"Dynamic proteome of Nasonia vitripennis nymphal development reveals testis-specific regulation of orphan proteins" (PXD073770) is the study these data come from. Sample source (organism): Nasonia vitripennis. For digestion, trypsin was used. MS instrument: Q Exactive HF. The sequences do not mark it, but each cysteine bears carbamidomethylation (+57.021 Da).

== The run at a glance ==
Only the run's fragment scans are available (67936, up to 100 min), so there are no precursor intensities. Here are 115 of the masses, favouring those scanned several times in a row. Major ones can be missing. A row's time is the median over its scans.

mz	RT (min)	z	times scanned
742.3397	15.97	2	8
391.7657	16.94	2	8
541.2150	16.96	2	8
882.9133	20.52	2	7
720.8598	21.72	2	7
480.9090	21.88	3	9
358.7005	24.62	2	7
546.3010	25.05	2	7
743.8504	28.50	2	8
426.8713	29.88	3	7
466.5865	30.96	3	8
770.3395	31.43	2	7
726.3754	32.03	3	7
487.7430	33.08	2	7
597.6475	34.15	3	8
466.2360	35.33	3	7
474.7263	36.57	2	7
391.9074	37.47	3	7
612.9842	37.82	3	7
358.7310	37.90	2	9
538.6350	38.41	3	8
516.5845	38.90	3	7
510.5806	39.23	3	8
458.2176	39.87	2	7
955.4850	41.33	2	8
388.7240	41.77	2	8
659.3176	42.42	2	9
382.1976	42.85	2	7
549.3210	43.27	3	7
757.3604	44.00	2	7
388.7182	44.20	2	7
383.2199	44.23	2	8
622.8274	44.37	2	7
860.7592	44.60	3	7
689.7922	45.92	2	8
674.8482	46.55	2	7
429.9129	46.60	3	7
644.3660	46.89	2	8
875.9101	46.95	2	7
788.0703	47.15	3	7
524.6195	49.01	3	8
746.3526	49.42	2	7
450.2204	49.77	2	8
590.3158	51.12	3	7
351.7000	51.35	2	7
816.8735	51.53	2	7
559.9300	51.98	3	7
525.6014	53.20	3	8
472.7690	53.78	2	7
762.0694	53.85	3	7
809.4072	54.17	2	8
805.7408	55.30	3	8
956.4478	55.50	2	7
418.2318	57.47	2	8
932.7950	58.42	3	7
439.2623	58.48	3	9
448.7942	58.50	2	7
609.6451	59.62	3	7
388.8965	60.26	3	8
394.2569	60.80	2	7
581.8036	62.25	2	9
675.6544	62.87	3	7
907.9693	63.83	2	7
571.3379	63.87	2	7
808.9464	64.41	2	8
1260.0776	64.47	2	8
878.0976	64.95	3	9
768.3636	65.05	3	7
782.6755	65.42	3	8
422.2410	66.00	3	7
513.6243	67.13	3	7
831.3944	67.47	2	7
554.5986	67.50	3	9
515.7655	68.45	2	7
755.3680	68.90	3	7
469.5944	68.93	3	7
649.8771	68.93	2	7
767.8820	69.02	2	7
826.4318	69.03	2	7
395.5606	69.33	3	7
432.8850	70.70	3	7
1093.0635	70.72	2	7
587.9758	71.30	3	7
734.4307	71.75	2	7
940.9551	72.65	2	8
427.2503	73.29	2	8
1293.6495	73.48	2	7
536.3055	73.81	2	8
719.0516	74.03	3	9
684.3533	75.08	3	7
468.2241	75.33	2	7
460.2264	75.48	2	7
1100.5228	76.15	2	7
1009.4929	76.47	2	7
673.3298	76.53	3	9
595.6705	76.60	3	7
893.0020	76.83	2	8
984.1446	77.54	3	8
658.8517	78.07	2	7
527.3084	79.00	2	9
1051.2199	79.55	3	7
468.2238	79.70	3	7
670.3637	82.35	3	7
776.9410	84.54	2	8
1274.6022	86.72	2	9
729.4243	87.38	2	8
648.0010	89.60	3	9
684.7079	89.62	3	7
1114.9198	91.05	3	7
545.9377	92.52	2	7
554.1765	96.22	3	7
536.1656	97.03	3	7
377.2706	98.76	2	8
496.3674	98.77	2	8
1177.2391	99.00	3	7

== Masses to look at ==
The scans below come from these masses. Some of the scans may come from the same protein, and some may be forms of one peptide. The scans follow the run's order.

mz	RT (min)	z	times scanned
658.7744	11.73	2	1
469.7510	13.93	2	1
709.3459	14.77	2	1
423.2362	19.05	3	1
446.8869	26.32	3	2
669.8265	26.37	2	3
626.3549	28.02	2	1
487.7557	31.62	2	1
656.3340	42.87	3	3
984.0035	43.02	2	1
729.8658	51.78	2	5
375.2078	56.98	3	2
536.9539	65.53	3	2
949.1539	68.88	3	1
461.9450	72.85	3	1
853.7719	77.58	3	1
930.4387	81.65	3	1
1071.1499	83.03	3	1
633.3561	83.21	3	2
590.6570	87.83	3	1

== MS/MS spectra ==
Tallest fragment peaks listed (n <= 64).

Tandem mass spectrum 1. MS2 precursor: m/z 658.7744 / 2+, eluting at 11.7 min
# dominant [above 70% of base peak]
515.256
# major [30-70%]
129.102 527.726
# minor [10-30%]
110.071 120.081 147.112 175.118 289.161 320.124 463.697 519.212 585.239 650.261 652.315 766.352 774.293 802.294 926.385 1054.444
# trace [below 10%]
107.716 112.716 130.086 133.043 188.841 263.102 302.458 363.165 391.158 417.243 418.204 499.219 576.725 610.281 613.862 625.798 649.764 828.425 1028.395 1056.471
Identified fragments: 175.118 y1 +R, 289.161 y2 +N, 418.204 y3 +E, 515.256 y4 +P, 652.315 y5 +H, 766.352 y6 +N, 926.385 y7 +C, 463.697 y7(2+), 499.219 y8(2+) +A, 1054.444 y9 +G, 527.726 y9(2+), 585.239 y10(2+) +D, 263.102 b2 +FD, 320.124 b3 +G, 391.158 b4 +A, 802.294 b7 +CNH, 1028.395 b9 +PE, 519.212 y9-NH3(2+), 576.725 y10-NH3(2+), 363.165 a4, 774.293 a7, 649.764 precursor-H2O(2+), 650.261 precursor-NH3(2+), 110.071 imm(H), 120.081 imm(F), 133.043 imm(C(cam))
ID: FDGACNHPENR 99%

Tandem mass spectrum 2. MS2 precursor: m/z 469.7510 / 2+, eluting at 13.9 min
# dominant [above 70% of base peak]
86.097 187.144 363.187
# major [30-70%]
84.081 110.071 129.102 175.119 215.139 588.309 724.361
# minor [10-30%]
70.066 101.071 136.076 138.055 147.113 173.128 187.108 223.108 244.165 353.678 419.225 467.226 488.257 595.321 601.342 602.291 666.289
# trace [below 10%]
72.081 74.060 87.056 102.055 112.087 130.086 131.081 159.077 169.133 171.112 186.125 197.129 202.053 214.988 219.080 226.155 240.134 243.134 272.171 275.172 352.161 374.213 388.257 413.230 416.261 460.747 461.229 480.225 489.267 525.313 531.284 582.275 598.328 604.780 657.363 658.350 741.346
Identified fragments: 175.119 y1 +R, 467.226 y3 +YE, 595.321 y4 +K, 724.361 y5 +E, 419.225 y6(2+) +L, 215.139 b2 +TL, 353.678 y5-H2O(2+), 197.129 b2-H2O, 74.060 a1, 187.144 a2, 460.747 precursor-H2O(2+), 84.081 imm(K-NH3), 86.097 imm(L/I), 102.055 imm(E), 112.087 imm(R-NH3), 136.076 imm(Y)
ID: TLEKYER 98%
Looks chimeric with: DVHGDLQR, charge 2, m/z 470.24; its peaks: 352.161 b3, 416.261 y3, 531.284 y4, 588.309 y5

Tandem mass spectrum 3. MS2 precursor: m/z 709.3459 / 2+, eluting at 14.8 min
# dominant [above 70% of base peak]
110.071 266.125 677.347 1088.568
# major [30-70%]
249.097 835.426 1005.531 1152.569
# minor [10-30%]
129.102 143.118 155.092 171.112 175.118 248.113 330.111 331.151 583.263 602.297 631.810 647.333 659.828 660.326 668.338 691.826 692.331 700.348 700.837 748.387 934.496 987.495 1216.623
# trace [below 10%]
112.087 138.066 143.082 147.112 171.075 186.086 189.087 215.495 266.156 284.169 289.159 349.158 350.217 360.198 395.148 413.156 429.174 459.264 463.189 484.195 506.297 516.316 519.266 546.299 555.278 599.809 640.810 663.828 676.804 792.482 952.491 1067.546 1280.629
Identified fragments: 175.118 y1 +R, 289.159 y2 +N, 360.198 y3 +A, 459.264 y4 +V, 546.299 y5 +S, 748.387 y7 +TT, 835.426 y8 +S, 934.496 y9 +V, 1005.531 y10 +A, 1152.569 y11 +M(+15.99), 1280.629 y12 +Q, 640.810 y12(2+), 266.125 b2 +HQ, 413.156 b3 +M(+15.99), 484.195 b4 +A, 583.263 b5 +V, 1088.568 y11-CH4SO, 1216.623 y12-CH4SO, 631.810 y12-H2O(2+), 248.113 b2-H2O, 249.097 b2-NH3, 349.158 b3-CH4SO, 395.148 b3-H2O, 519.266 b5-CH4SO, 677.347 precursor-CH4SO(2+), 700.348 precursor-H2O(2+), 700.837 precursor-NH3(2+), 143.118 int(AV-CO), 171.075 int(ST-H2O), 171.112 int(AV), 186.086 int(AN), 189.087 int(ST), 110.071 imm(H), 112.087 imm(R-NH3)
ID: HQM(+15.99)AVSTTSVANR 99%

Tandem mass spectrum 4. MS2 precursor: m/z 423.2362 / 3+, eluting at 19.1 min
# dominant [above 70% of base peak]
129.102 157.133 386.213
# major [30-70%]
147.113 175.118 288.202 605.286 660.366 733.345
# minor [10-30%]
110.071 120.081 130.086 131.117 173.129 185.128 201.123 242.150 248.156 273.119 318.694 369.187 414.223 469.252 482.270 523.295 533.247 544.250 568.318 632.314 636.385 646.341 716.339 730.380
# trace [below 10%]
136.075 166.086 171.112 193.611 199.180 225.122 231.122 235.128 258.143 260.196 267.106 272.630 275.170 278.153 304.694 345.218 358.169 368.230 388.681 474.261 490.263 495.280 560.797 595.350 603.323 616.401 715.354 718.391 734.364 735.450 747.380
Identified fragments: 175.118 y1 +R, 386.213 y3 +PN, 193.611 y3(2+), 533.247 y4 +M(+15.99), 632.314 y5 +V, 523.295 b5, 636.385 b6 +L, 318.694 b6(2+), 735.450 b7 +V, 368.230 b7(2+), 369.187 y3-NH3, 469.252 y4-CH4SO, 568.318 y5-CH4SO, 110.071 imm(H)
ID: KGHSLLVM(+15.99)PNR 99%

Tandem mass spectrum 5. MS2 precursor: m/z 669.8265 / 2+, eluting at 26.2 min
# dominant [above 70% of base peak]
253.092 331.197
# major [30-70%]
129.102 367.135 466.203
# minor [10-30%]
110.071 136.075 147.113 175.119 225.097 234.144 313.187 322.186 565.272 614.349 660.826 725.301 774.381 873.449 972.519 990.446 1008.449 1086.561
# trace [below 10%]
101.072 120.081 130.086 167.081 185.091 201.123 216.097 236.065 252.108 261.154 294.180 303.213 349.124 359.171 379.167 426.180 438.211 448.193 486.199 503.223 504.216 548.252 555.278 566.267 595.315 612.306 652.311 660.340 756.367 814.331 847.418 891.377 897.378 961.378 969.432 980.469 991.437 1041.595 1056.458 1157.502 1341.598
Identified fragments: 147.113 y1 +K, 234.144 y2 +S, 331.197 y3 +P, 614.349 y6 +PSV, 774.381 y7 +C, 873.449 y8 +V, 972.519 y9 +V, 1086.561 y10 +N, 612.306 y11(2+) +H, 253.092 b2 +DH, 367.135 b3 +N, 466.203 b4 +V, 565.272 b5 +V, 725.301 b6 +C, 1008.449 b9 +PSV, 129.102 y1-H2O, 130.086 y1-NH3, 313.187 y3-H2O, 756.367 y7-H2O, 349.124 b3-H2O, 448.193 b4-H2O, 891.377 b8-H2O, 990.446 b9-H2O, 225.097 a2, 438.211 a4, 660.826 precursor-H2O(2+), 167.081 int(PS-H2O), 185.091 int(PS), 252.108 int(HN), 359.171 int(VVC), 110.071 imm(H)
ID: DHNVVCPSVPSK 99%

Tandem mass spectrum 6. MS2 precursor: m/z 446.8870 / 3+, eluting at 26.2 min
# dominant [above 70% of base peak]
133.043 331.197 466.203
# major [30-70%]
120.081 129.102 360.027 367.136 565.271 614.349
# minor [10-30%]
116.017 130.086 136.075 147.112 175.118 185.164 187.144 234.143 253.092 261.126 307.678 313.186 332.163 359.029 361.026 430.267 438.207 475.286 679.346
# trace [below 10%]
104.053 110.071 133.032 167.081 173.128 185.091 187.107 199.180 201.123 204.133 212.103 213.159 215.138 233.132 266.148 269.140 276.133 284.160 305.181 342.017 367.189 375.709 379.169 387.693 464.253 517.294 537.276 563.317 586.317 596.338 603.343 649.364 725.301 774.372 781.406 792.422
The same neutral mass as scan 5, in a different charge state and at about the same time. Shared peaks include that scan's b4, b5, b6, y1, y2, y3, y6 and y7.
Identified fragments: 147.112 y1 +K, 234.143 y2 +S, 331.197 y3 +P, 430.267 y4 +V, 517.294 y5 +S, 614.349 y6 +P, 307.678 y6(2+), 774.372 y7 +C, 387.693 y7(2+), 253.092 b2 +DH, 367.136 b3 +N, 466.203 b4 +V, 565.271 b5 +V, 725.301 b6 +C, 129.102 y1-H2O, 130.086 y1-NH3, 313.186 y3-H2O, 596.338 y6-H2O, 438.207 a4, 537.276 a5, 167.081 int(PS-H2O), 185.091 int(PS), 187.107 int(SV), 266.148 int(PSV-H2O), 284.160 int(PSV), 110.071 imm(H), 133.043 imm(C(cam))
ID: DHNVVCPSVPSK 99%

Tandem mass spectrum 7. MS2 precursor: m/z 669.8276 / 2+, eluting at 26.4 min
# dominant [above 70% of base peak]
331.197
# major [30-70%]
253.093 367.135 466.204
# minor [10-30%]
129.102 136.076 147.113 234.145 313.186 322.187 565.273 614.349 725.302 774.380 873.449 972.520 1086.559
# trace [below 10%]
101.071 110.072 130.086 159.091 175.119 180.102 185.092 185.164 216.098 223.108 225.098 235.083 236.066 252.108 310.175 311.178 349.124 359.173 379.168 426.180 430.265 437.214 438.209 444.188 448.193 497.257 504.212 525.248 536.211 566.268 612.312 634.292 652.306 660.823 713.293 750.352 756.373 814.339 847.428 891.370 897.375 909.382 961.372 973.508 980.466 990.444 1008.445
Same neutral mass as scan 6, in a different charge state and at about the same time. Recurring here: that scan's b5, b6, y1, y2, y3, y4, y6 and y7.
Identified fragments: 147.113 y1 +K, 234.145 y2 +S, 331.197 y3 +P, 430.265 y4 +V, 614.349 y6 +PS, 774.380 y7 +C, 873.449 y8 +V, 972.520 y9 +V, 1086.559 y10 +N, 612.312 y11(2+) +H, 253.093 b2 +DH, 367.135 b3 +N, 466.204 b4 +V, 565.273 b5 +V, 725.302 b6 +C, 909.382 b8 +PS, 129.102 y1-H2O, 130.086 y1-NH3, 313.186 y3-H2O, 756.373 y7-H2O, 235.083 b2-H2O, 349.124 b3-H2O, 448.193 b4-H2O, 891.370 b8-H2O, 990.444 b9-H2O, 225.098 a2, 438.209 a4, 660.823 precursor-H2O(2+), 185.092 int(PS), 252.108 int(HN), 359.173 int(VVC), 444.188 int(VCPS), 110.072 imm(H)
ID: DHNVVCPSVPSK 99%

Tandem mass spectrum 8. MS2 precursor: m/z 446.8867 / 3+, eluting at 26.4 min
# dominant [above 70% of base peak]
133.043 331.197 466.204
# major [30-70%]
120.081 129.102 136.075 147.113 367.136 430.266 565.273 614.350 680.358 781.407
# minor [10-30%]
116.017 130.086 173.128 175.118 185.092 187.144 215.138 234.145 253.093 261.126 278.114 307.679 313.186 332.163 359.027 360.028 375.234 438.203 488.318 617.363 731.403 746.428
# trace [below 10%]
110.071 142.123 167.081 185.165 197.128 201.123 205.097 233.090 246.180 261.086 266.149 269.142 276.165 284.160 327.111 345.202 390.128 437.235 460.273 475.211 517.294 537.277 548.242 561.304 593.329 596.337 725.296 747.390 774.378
Same neutral mass as scan 5, in a different charge state and at about the same time. Recurring here: that scan's b4, b5, b6, y1, y2, y3, y6 and y7.
Identified fragments: 147.113 y1 +K, 234.145 y2 +S, 331.197 y3 +P, 430.266 y4 +V, 517.294 y5 +S, 614.350 y6 +P, 307.679 y6(2+), 774.378 y7 +C, 253.093 b2 +DH, 367.136 b3 +N, 466.204 b4 +V, 565.273 b5 +V, 725.296 b6 +C, 129.102 y1-H2O, 130.086 y1-NH3, 313.186 y3-H2O, 596.337 y6-H2O, 548.242 b5-NH3, 537.277 a5, 167.081 int(PS-H2O), 185.092 int(PS), 197.128 int(VP), 266.149 int(PSV-H2O), 284.160 int(PSV), 110.071 imm(H), 133.043 imm(C(cam))
ID: DHNVVCPSVPSK 99%
Looks chimeric with: YNELVTR, charge 2, m/z 447.73; its peaks: 175.118 y1, 276.165 y2, 278.114 b2, 375.234 y3, 488.318 y4, 617.363 y5, 731.403 y6

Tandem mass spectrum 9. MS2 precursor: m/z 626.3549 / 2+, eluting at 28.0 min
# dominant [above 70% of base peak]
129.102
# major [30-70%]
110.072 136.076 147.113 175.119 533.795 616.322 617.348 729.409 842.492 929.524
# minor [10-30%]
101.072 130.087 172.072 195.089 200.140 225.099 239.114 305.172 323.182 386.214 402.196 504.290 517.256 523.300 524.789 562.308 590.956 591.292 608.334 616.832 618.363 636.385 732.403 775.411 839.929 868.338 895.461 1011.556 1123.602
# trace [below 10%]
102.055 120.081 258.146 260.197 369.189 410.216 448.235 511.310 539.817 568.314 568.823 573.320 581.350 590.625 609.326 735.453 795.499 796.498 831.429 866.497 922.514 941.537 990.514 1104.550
Compared with scan 4, the neutral mass is about 15.99 Da lighter. Recurring here: that scan's b5, b6, b7, y1 and y3. Shifted by that mass: scan 4's y4 to 517.256, y5 to 616.322.
Identified fragments: 175.119 y1 +R, 386.214 y3 +PN, 517.256 y4 +M, 616.322 y5 +V, 729.409 y6 +L, 842.492 y7 +L, 929.524 y8 +S, 533.795 y9(2+) +H, 1123.602 y10 +G, 562.308 y10(2+), 323.182 b3 +KGH, 410.216 b4 +S, 523.300 b5 +L, 636.385 b6 +L, 735.453 b7 +V, 866.497 b8 +M, 369.189 y3-NH3, 524.789 y9-H2O(2+), 305.172 b3-H2O, 617.348 precursor-H2O(2+), 195.089 int(GH), 225.099 int(HS), 110.072 imm(H)
ID: KGHSLLVMPNR 99%

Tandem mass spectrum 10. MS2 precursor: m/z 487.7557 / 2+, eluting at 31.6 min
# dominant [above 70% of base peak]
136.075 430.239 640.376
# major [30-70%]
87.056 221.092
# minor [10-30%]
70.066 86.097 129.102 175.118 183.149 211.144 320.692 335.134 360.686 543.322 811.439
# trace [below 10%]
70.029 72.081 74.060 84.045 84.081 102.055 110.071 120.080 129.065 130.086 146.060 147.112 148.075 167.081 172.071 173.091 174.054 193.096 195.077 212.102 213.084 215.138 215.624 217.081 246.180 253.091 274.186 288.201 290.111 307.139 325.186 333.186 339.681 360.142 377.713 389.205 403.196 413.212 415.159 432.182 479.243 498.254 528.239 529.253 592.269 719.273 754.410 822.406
Identified fragments: 175.118 y1 +R, 333.186 y3 +SA, 430.239 y4 +P, 215.624 y4(2+), 543.322 y5 +L, 640.376 y6 +P, 320.692 y6(2+), 377.713 y7(2+) +N, 811.439 y8 +G, 221.092 b2 +YG, 335.134 b3 +N, 432.182 b4 +P, 413.212 y4-NH3, 415.159 b4-NH3, 528.239 b5-NH3, 193.096 a2, 307.139 a3, 479.243 precursor-NH3(2+), 172.071 int(GN), 183.149 int(PL-CO), 211.144 int(PL), 212.102 int(NP), 325.186 int(NPL), 70.066 imm(P), 86.097 imm(L/I), 87.056 imm(N), 136.075 imm(Y)
ID: YGNPLPSAR 99%

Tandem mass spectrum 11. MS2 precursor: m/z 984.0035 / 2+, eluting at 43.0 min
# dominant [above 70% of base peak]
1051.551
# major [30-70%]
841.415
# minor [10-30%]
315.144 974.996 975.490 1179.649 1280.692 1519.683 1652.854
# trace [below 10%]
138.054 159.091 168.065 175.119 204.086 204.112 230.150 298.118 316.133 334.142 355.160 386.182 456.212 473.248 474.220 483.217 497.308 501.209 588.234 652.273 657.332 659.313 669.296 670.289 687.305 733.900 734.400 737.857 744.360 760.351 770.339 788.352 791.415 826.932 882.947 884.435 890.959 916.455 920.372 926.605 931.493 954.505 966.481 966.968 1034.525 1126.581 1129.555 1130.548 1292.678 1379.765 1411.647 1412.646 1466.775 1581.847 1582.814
Identified fragments: 175.119 y1 +R, 473.248 y4 +PNS, 657.332 y6 +PS, 744.360 y7 +S, 841.415 y8 +P, 954.505 y9 +L, 1051.551 y10 +P, 1179.649 y11 +K, 1280.692 y12 +T, 1379.765 y13 +V, 1466.775 y14 +S, 733.900 y14(2+), 791.415 y15(2+) +D, 1652.854 y16 +A, 826.932 y16(2+), 890.959 y17(2+) +Q, 315.144 b2 +WQ, 386.182 b3 +A, 501.209 b4 +D, 588.234 b5 +S, 687.305 b6 +V, 788.352 b7 +T, 916.455 b8 +K, 1126.581 b10 +PL, 456.212 y4-NH3, 1034.525 y10-NH3, 298.118 b2-NH3, 669.296 b6-H2O, 670.289 b6-NH3, 770.339 b7-H2O, 1292.678 b12-H2O, 659.313 a6, 974.996 precursor-H2O(2+), 975.490 precursor-NH3(2+), 230.150 int(TK), 483.217 int(PSPNS), 159.091 imm(W), 734.400 y14(2+)+i
ID: WQADSVTKPLPSPSPNSR 99%

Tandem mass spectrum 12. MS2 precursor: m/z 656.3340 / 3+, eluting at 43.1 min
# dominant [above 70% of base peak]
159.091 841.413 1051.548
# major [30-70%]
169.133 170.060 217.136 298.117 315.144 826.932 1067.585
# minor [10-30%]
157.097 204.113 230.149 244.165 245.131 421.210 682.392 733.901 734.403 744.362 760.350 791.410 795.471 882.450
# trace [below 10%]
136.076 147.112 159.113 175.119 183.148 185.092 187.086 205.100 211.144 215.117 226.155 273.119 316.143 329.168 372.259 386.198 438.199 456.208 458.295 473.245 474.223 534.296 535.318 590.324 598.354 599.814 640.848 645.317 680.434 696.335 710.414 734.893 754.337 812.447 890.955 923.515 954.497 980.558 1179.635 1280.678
Same neutral mass as scan 11, at another charge and at about the same time. Recurring here: scan 11's y9, y10, y11, y12, y14(2+), y15(2+), y16(2+) and y17(2+).
Identified fragments: 175.119 y1 +R, 473.245 y4 +PNS, 329.168 y6(2+) +PS, 744.362 y7 +S, 841.413 y8 +P, 421.210 y8(2+), 954.497 y9 +L, 1051.548 y10 +P, 1179.635 y11 +K, 590.324 y11(2+), 1280.678 y12 +T, 640.848 y12(2+), 733.901 y14(2+) +SV, 791.410 y15(2+) +D, 826.932 y16(2+) +A, 890.955 y17(2+) +Q, 315.144 b2 +WQ, 882.450 y17-NH3(2+), 298.117 b2-NH3, 157.097 int(PS-CO), 183.148 int(PL-CO), 185.092 int(PS), 211.144 int(PL), 226.155 int(KP), 230.149 int(TK), 159.091 imm(W), 734.403 y14(2+)+i
ID: WQADSVTKPLPSPSPNSR 90%

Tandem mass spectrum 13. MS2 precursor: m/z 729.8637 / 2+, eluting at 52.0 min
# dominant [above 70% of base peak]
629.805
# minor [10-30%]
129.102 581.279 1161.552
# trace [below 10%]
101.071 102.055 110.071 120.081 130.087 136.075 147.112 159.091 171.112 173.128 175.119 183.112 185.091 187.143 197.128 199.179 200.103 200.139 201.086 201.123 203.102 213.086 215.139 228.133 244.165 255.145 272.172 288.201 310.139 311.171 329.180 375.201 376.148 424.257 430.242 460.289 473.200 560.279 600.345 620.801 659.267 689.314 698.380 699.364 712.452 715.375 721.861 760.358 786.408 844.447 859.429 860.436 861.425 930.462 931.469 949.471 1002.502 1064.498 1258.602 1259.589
Identified fragments: 175.119 y1 +R, 272.172 y2 +P, 430.242 y4 +SA, 600.345 y6 +GI, 715.375 y7 +D, 786.408 y8 +A, 949.471 y9 +Y, 1064.498 y10 +D, 1161.552 y11 +P, 581.279 y11(2+), 1258.602 y12 +P, 629.805 y12(2+), 201.123 b2 +SL, 255.145 y2-NH3, 931.469 y9-H2O, 620.801 y12-H2O(2+), 183.112 b2-H2O, 173.128 a2, 171.112 int(GI), 185.091 int(PD-CO), 213.086 int(PD), 310.139 int(PPD), 329.180 int(GISA), 376.148 int(PDY), 473.200 int(PPDY), 659.267 int(PPDYAD), 136.075 imm(Y)
ID: SLPPDYADGISAPR 99%

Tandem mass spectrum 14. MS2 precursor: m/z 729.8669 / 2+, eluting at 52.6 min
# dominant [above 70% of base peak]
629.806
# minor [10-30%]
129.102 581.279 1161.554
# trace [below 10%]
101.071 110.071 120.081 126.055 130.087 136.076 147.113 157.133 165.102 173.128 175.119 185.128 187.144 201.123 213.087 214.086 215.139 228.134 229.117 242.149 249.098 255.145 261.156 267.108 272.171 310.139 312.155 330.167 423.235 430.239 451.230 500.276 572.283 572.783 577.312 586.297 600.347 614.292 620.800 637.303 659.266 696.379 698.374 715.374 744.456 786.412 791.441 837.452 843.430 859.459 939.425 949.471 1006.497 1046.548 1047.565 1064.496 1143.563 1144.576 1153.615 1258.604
The same precursor as scan 13. The peaks in common include that scan's y7, y8, y9, y10, y11, y11(2+), y12 and y12(2+).
Identified fragments: 175.119 y1 +R, 272.171 y2 +P, 430.239 y4 +SA, 600.347 y6 +GI, 715.374 y7 +D, 786.412 y8 +A, 949.471 y9 +Y, 1064.496 y10 +D, 1161.554 y11 +P, 581.279 y11(2+), 1258.604 y12 +P, 629.806 y12(2+), 201.123 b2 +SL, 255.145 y2-NH3, 620.800 y12-H2O(2+), 173.128 a2, 213.087 int(PD), 310.139 int(PPD), 659.266 int(PPDYAD), 136.076 imm(Y)
ID: SLPPDYADGISAPR 99%

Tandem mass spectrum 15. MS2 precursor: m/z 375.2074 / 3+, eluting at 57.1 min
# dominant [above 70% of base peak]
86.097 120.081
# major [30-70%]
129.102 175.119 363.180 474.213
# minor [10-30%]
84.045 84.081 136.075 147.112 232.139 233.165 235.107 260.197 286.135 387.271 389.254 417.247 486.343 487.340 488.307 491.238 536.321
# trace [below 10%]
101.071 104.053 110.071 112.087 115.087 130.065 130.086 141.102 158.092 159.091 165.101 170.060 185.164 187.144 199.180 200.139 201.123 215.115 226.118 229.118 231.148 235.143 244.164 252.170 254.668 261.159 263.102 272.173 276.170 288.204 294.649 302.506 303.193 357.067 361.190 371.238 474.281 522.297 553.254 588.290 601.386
Identified fragments: 175.119 y1 +R, 232.139 y2 +G, 363.180 y3 +M, 491.238 y4 +Q, 588.290 y5 +P, 294.649 y5(2+), 276.170 b2 +FK, 389.254 b3 +L, 536.321 b4 +F, 158.092 y1-NH3, 215.115 y2-NH3, 474.213 y4-NH3, 286.135 y5-NH3(2+), 226.118 int(PQ), 233.165 int(LF-CO), 261.159 int(LF), 84.045 imm(Q-NH3), 84.081 imm(K-NH3), 86.097 imm(L/I), 101.071 imm(Q), 104.053 imm(M), 112.087 imm(R-NH3), 120.081 imm(F)
ID: FKLFPQMGR 99%

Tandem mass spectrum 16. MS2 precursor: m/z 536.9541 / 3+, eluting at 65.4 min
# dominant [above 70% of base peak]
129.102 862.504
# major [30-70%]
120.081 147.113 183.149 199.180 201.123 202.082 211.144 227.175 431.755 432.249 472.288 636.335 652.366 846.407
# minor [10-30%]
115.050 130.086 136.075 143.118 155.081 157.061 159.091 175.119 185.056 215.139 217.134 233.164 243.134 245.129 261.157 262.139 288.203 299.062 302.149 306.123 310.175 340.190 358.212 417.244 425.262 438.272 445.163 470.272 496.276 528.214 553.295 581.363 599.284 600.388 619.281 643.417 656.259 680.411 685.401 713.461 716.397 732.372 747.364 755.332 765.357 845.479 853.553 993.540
Identified fragments: 147.113 y1 +K, 310.175 y2 +Y, 438.272 y3 +K, 553.295 y4 +D, 652.366 y5 +V, 862.504 y7 +PI, 431.755 y7(2+), 993.540 y8 +M, 202.082 b2 +SN, 129.102 y1-H2O, 130.086 y1-NH3, 845.479 y7-NH3, 185.056 b2-NH3, 599.284 b6-NH3, 302.149 int(GPF), 358.212 int(PFI), 716.397 int(PIVDKY), 120.081 imm(F), 136.075 imm(Y)
ID: SNGPFIMPIVDKYK 99%

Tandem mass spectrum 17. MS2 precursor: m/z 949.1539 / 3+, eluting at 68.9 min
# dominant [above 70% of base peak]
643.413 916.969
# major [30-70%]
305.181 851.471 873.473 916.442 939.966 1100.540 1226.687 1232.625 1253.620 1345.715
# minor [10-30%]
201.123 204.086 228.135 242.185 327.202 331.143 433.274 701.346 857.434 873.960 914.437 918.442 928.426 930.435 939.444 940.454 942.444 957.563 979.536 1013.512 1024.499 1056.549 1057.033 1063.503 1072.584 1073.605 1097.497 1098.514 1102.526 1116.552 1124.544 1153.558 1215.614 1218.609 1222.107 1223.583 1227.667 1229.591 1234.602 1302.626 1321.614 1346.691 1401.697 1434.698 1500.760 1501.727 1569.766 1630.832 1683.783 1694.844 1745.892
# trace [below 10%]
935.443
Identified fragments: 305.181 y3 +TGK, 433.274 y4 +K, 643.413 y6 +PI, 957.563 y9 +SNI, 1072.584 y10 +D, 1232.625 y11 +C, 1345.715 y12 +L, 1745.892 y16, 873.473 y16(2+), 916.969 y17(2+) +S, 1302.626 y24(2+), 242.185 b2 +LK, 914.437 b8, 1013.512 b9 +V, 1100.540 b10 +S, 1401.697 b13 +PGF, 701.346 b13(2+), 1500.760 b14 +V, 1215.614 y11-NH3, 1630.832 y15-H2O, 228.135 int(NI)
ID: LKGIEEEDVSPGFVLCDSNIPIKTGK 90%

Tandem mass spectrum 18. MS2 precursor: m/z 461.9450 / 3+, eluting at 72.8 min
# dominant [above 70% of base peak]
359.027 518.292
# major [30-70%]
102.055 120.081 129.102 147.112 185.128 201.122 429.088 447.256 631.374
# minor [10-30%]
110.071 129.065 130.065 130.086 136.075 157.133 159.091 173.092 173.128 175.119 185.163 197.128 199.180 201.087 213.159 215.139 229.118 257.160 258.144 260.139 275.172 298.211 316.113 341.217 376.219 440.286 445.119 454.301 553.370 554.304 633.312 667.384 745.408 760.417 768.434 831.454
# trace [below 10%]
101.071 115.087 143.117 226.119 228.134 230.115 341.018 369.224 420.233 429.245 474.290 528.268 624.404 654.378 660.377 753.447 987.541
Identified fragments: 147.112 y1 +K, 275.172 y2 +Q, 376.219 y3 +T, 447.256 y4 +A, 518.292 y5 +A, 631.374 y6 +I, 760.417 y7 +E, 831.454 y8 +A, 987.541 y10 +GV, 185.128 b2 +LA, 298.211 b3 +L, 454.301 b5 +VG, 553.370 b6 +V, 624.404 b7 +A, 753.447 b8 +E, 129.102 y1-H2O, 130.086 y1-NH3, 257.160 y2-H2O, 258.144 y2-NH3, 429.245 y4-H2O, 157.133 a2, 228.134 int(GVA), 341.217 int(ALVG), 101.071 imm(Q), 102.055 imm(E)
ID: LALVGVAEIAATQK 99%
Looks chimeric with: AEDLVLGDVVEVK, charge 3, m/z 462.59; its peaks: 201.087 b2, 316.113 b3, 474.290 y4, 528.268 b5, 745.408 y7

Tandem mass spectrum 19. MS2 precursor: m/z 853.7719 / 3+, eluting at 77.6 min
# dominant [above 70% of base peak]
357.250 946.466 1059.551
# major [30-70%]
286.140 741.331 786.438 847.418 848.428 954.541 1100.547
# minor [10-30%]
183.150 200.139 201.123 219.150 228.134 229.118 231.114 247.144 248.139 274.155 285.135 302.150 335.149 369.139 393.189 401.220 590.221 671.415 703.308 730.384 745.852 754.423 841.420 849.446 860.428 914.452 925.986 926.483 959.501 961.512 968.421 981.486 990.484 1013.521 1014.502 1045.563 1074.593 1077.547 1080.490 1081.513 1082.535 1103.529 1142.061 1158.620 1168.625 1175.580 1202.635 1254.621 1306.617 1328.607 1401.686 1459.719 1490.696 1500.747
Compared with scan 17, this peptide measures about 286.15 Da lighter. Recurring here: scan 17's b8, b9, b10, b13 and b14. Moved by the same mass, divided by the ion's charge: that scan's y9 to 671.415 (y6 here), y10 to 786.438 (y7 here), y11 to 946.466 (y8 here), y12 to 1059.551 (y9 here), y16(2+) to 730.384 (y13(2+) here).
Identified fragments: 357.250 y3 +PIK, 671.415 y6 +SNI, 786.438 y7 +D, 946.466 y8 +C, 1059.551 y9 +L, 1158.620 y10 +V, 730.384 y13(2+) +PGF, 914.452 b8, 1013.521 b9 +V, 1100.547 b10 +S, 1254.621 b12 +PG, 1401.686 b13 +F, 1500.747 b14 +V, 1082.535 b10-H2O, 302.150 int(PGF), 401.220 int(PGFV)
ID: LKGIEEEDVSPGFVLCDSNIPIK 90%

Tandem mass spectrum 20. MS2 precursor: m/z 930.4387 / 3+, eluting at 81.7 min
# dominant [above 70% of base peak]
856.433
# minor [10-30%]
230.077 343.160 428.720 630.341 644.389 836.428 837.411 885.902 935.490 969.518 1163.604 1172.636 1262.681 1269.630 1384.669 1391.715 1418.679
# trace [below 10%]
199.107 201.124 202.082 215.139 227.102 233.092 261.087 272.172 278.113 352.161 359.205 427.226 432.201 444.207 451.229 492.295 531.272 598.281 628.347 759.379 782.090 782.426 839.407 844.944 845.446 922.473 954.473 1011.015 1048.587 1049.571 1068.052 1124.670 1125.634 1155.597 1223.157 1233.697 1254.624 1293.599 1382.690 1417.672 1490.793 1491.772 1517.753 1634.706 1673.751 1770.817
Identified fragments: 272.172 y2 +PR, 432.201 y3 +C, 531.272 y4 +V, 630.341 y5 +V, 759.379 y6 +E, 856.433 y7 +P, 428.720 y7(2+), 969.518 y8 +L, 1155.597 y9 +W, 1269.630 y11 +GG, 1384.669 y12 +D, 1634.706 b16, 839.407 y7-NH3, 230.077 int(DGG), 343.160 int(IDGG)
ID: SFM(+15.99)GKPSSFGSYIDGGWLPEVVCPR 90%
Looks chimeric with: GNPTVEVDLVTENGLFR, charge 2, m/z 930.47; its peaks: 492.295 y4, 598.281 b6, 836.428 y7, 935.490 y8, 1163.604 y10, 1254.624 b12, 1262.681 y11, 1391.715 y12

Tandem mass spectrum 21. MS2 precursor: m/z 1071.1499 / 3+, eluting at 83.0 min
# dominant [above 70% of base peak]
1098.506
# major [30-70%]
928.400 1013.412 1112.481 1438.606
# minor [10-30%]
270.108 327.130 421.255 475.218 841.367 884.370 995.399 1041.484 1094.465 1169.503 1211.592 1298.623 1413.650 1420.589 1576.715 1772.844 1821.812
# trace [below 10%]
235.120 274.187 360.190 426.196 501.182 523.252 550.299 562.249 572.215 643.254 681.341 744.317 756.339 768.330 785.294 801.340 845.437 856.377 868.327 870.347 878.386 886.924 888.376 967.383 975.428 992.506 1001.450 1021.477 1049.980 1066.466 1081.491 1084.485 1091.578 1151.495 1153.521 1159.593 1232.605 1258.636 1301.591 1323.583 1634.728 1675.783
Identified fragments: 274.187 y2 +VR, 421.255 y3 +F, 550.299 y4 +E, 681.341 y5 +M, 841.367 y6 +C, 928.400 y7 +S, 1041.484 y8 +L, 1098.506 y9 +G, 1211.592 y10 +L, 1298.623 y11 +S, 1413.650 y12 +D, 1576.715 y13 +Y, 1675.783 y14 +V, 1772.844 y15 +P, 886.924 y15(2+), 1021.477 y18(2+) +PGD, 1049.980 y19(2+) +G, 235.120 b2 +HP, 884.370 b7, 1013.412 b8 +E, 1112.481 b9 +V, 1169.503 b10 +G, 1323.583 b12 +PG, 1438.606 b13 +D, 768.330 b14(2+) +P, 1634.728 b15 +V, 1081.491 y9-NH3, 327.130 b5-H2O(2+), 995.399 b8-H2O, 1094.465 b9-H2O, 1151.495 b10-H2O, 1420.589 b13-H2O, 856.377 a7, 1084.485 a9, 270.108 int(PGD), 360.190 int(PVY), 475.218 int(DPVY), 562.249 int(PVYDS)
ID: HPECFNVEVGPGDPVYDSLGLSCMEFVR via the M+1 peak 99%

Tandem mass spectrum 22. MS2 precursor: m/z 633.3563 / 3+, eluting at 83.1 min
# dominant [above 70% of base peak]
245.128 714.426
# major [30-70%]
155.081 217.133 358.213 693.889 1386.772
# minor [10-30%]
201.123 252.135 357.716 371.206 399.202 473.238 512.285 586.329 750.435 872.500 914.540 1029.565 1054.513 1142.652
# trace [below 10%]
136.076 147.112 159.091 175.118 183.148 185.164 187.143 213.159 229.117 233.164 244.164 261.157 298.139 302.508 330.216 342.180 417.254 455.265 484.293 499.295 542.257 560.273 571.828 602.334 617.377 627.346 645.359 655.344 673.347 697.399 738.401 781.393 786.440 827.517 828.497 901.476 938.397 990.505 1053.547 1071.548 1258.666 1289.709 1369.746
Identified fragments: 147.112 y1 +K, 417.254 y3 +NR, 617.377 y5 +SL, 714.426 y6 +P, 357.716 y6(2+), 827.517 y7 +L, 914.540 y8 +S, 1029.565 y9 +D, 1142.652 y10 +I, 571.828 y10(2+), 1289.709 y11 +F, 645.359 y11(2+), 1386.772 y12 +P, 693.889 y12(2+), 750.435 y13(2+) +I, 872.500 y15(2+) +PF, 155.081 b2 +GP, 252.135 b3 +P, 399.202 b4 +F, 512.285 b5 +I, 1071.548 b10, 697.399 y6-NH3, 1369.746 y12-NH3, 738.401 b7-H2O, 1053.547 b10-H2O, 371.206 a4, 484.293 a5, 627.346 precursor-H2O(3+), 201.123 int(SL), 217.133 int(PF-CO), 229.117 int(ID), 233.164 int(FI-CO), 245.128 int(PF), 261.157 int(FI), 342.180 int(PPF), 358.213 int(PFI), 455.265 int(PPFI), 473.238 int(PFID), 560.273 int(PFIDS), 602.334 int(PFIPF)
ID: GPPFIPFIDSLPSLNRK 99%

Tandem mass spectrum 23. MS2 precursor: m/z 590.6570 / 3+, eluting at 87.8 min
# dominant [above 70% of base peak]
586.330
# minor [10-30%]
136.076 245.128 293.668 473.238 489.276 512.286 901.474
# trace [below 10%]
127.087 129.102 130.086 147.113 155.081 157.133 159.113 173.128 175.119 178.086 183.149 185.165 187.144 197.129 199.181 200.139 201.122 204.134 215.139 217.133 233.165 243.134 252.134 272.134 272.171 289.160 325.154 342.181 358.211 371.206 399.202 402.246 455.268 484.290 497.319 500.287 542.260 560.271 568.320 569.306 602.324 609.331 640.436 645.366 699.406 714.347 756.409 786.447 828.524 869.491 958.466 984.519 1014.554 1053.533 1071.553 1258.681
Against scan 22, the neutral mass is about 128.10 Da lighter. Recurring here: that scan's b2, b3, b4, b5 and b10. Moved by the same mass, divided by the ion's charge: that scan's y3 to 289.160 (y2 here), y5 to 489.276 (y4 here), y6 to 586.330 (y5 here), y6(2+) to 293.668 (y5(2+) here), y7 to 699.406 (y6 here).
Identified fragments: 175.119 y1 +R, 289.160 y2 +N, 402.246 y3 +L, 489.276 y4 +S, 586.330 y5 +P, 293.668 y5(2+), 699.406 y6 +L, 786.447 y7 +S, 901.474 y8 +D, 1014.554 y9 +I, 1258.681 y11 +PF, 155.081 b2 +GP, 252.134 b3 +P, 399.202 b4 +F, 512.286 b5 +I, 756.409 b7 +PF, 869.491 b8 +I, 984.519 b9 +D, 1071.553 b10 +S, 272.134 y2-NH3, 568.320 y5-H2O, 569.306 y5-NH3, 1053.533 b10-H2O, 127.087 a2, 371.206 a4, 484.290 a5, 173.128 int(SL-CO), 201.122 int(SL), 217.133 int(PF-CO), 245.128 int(PF), 342.181 int(PPF), 358.211 int(PFI), 455.268 int(PPFI), 473.238 int(PFID), 560.271 int(PFIDS)
ID: GPPFIPFIDSLPSLNR 99%

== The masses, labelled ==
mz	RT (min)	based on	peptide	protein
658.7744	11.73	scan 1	FDGACNHPENR	Peroxidase (A0A7M7GCJ2)
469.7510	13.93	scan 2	TLEKYER	Eukaryotic peptide chain release factor GTP-binding subunit (A0A7M7GAN4)
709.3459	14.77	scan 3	HQM(+15.99)AVSTTSVANR	Peroxidase (A0A7M7GCJ2)
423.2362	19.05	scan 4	KGHSLLVM(+15.99)PNR	Eukaryotic peptide chain release factor GTP-binding subunit (A0A7M7GAN4)
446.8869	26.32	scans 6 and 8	DHNVVCPSVPSK	Peroxidase (A0A7M7GCJ2)
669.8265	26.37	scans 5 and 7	DHNVVCPSVPSK	Peroxidase (A0A7M7GCJ2)
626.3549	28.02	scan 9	KGHSLLVMPNR	Eukaryotic peptide chain release factor GTP-binding subunit (A0A7M7GAN4)
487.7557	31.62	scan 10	YGNPLPSAR	Peroxidase (A0A7M7GCJ2)
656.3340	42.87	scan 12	WQADSVTKPLPSPSPNSR	Peroxidase (A0A7M7GCJ2)
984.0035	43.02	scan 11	WQADSVTKPLPSPSPNSR	Peroxidase (A0A7M7GCJ2)
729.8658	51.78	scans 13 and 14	SLPPDYADGISAPR	Peroxidase (A0A7M7GCJ2)
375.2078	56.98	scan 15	FKLFPQMGR	Eukaryotic peptide chain release factor GTP-binding subunit (A0A7M7GAN4)
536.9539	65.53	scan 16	SNGPFIMPIVDKYK	Eukaryotic peptide chain release factor GTP-binding subunit (A0A7M7GAN4)
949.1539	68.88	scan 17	LKGIEEEDVSPGFVLCDSNIPIKTGK	Eukaryotic peptide chain release factor GTP-binding subunit (A0A7M7GAN4)
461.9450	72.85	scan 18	LALVGVAEIAATQK	Peroxidase (A0A7M7GCJ2)
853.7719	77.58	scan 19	LKGIEEEDVSPGFVLCDSNIPIK	Eukaryotic peptide chain release factor GTP-binding subunit (A0A7M7GAN4)
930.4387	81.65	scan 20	SFM(+15.99)GKPSSFGSYIDGGWLPEVVCPR	Peroxidase (A0A7M7GCJ2)
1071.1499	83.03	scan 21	HPECFNVEVGPGDPVYDSLGLSCMEFVR via the M+1 peak	Peroxidase (A0A7M7GCJ2)
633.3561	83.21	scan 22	GPPFIPFIDSLPSLNRK	Eukaryotic peptide chain release factor GTP-binding subunit (A0A7M7GAN4)
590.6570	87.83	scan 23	GPPFIPFIDSLPSLNR	Eukaryotic peptide chain release factor GTP-binding subunit (A0A7M7GAN4)

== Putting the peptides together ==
- Scans 1, 3, 5, 6, 7, 8, 10, 11, 12, 13, 14, 18, 20 and 21: 9 peptides of Peroxidase (A0A7M7GCJ2). These scans cover residues 126-170, 176-212, 216-226, 236-249, 253-261 and 319-346 of its 1421 residues.
- Scans 2, 4, 9, 15, 16, 17, 19, 22 and 23: 8 peptides of Eukaryotic peptide chain release factor GTP-binding subunit (A0A7M7GAN4). These scans cover residues 259-265, 437-467, 484-494, 522-547 and 624-632 of its 652 residues.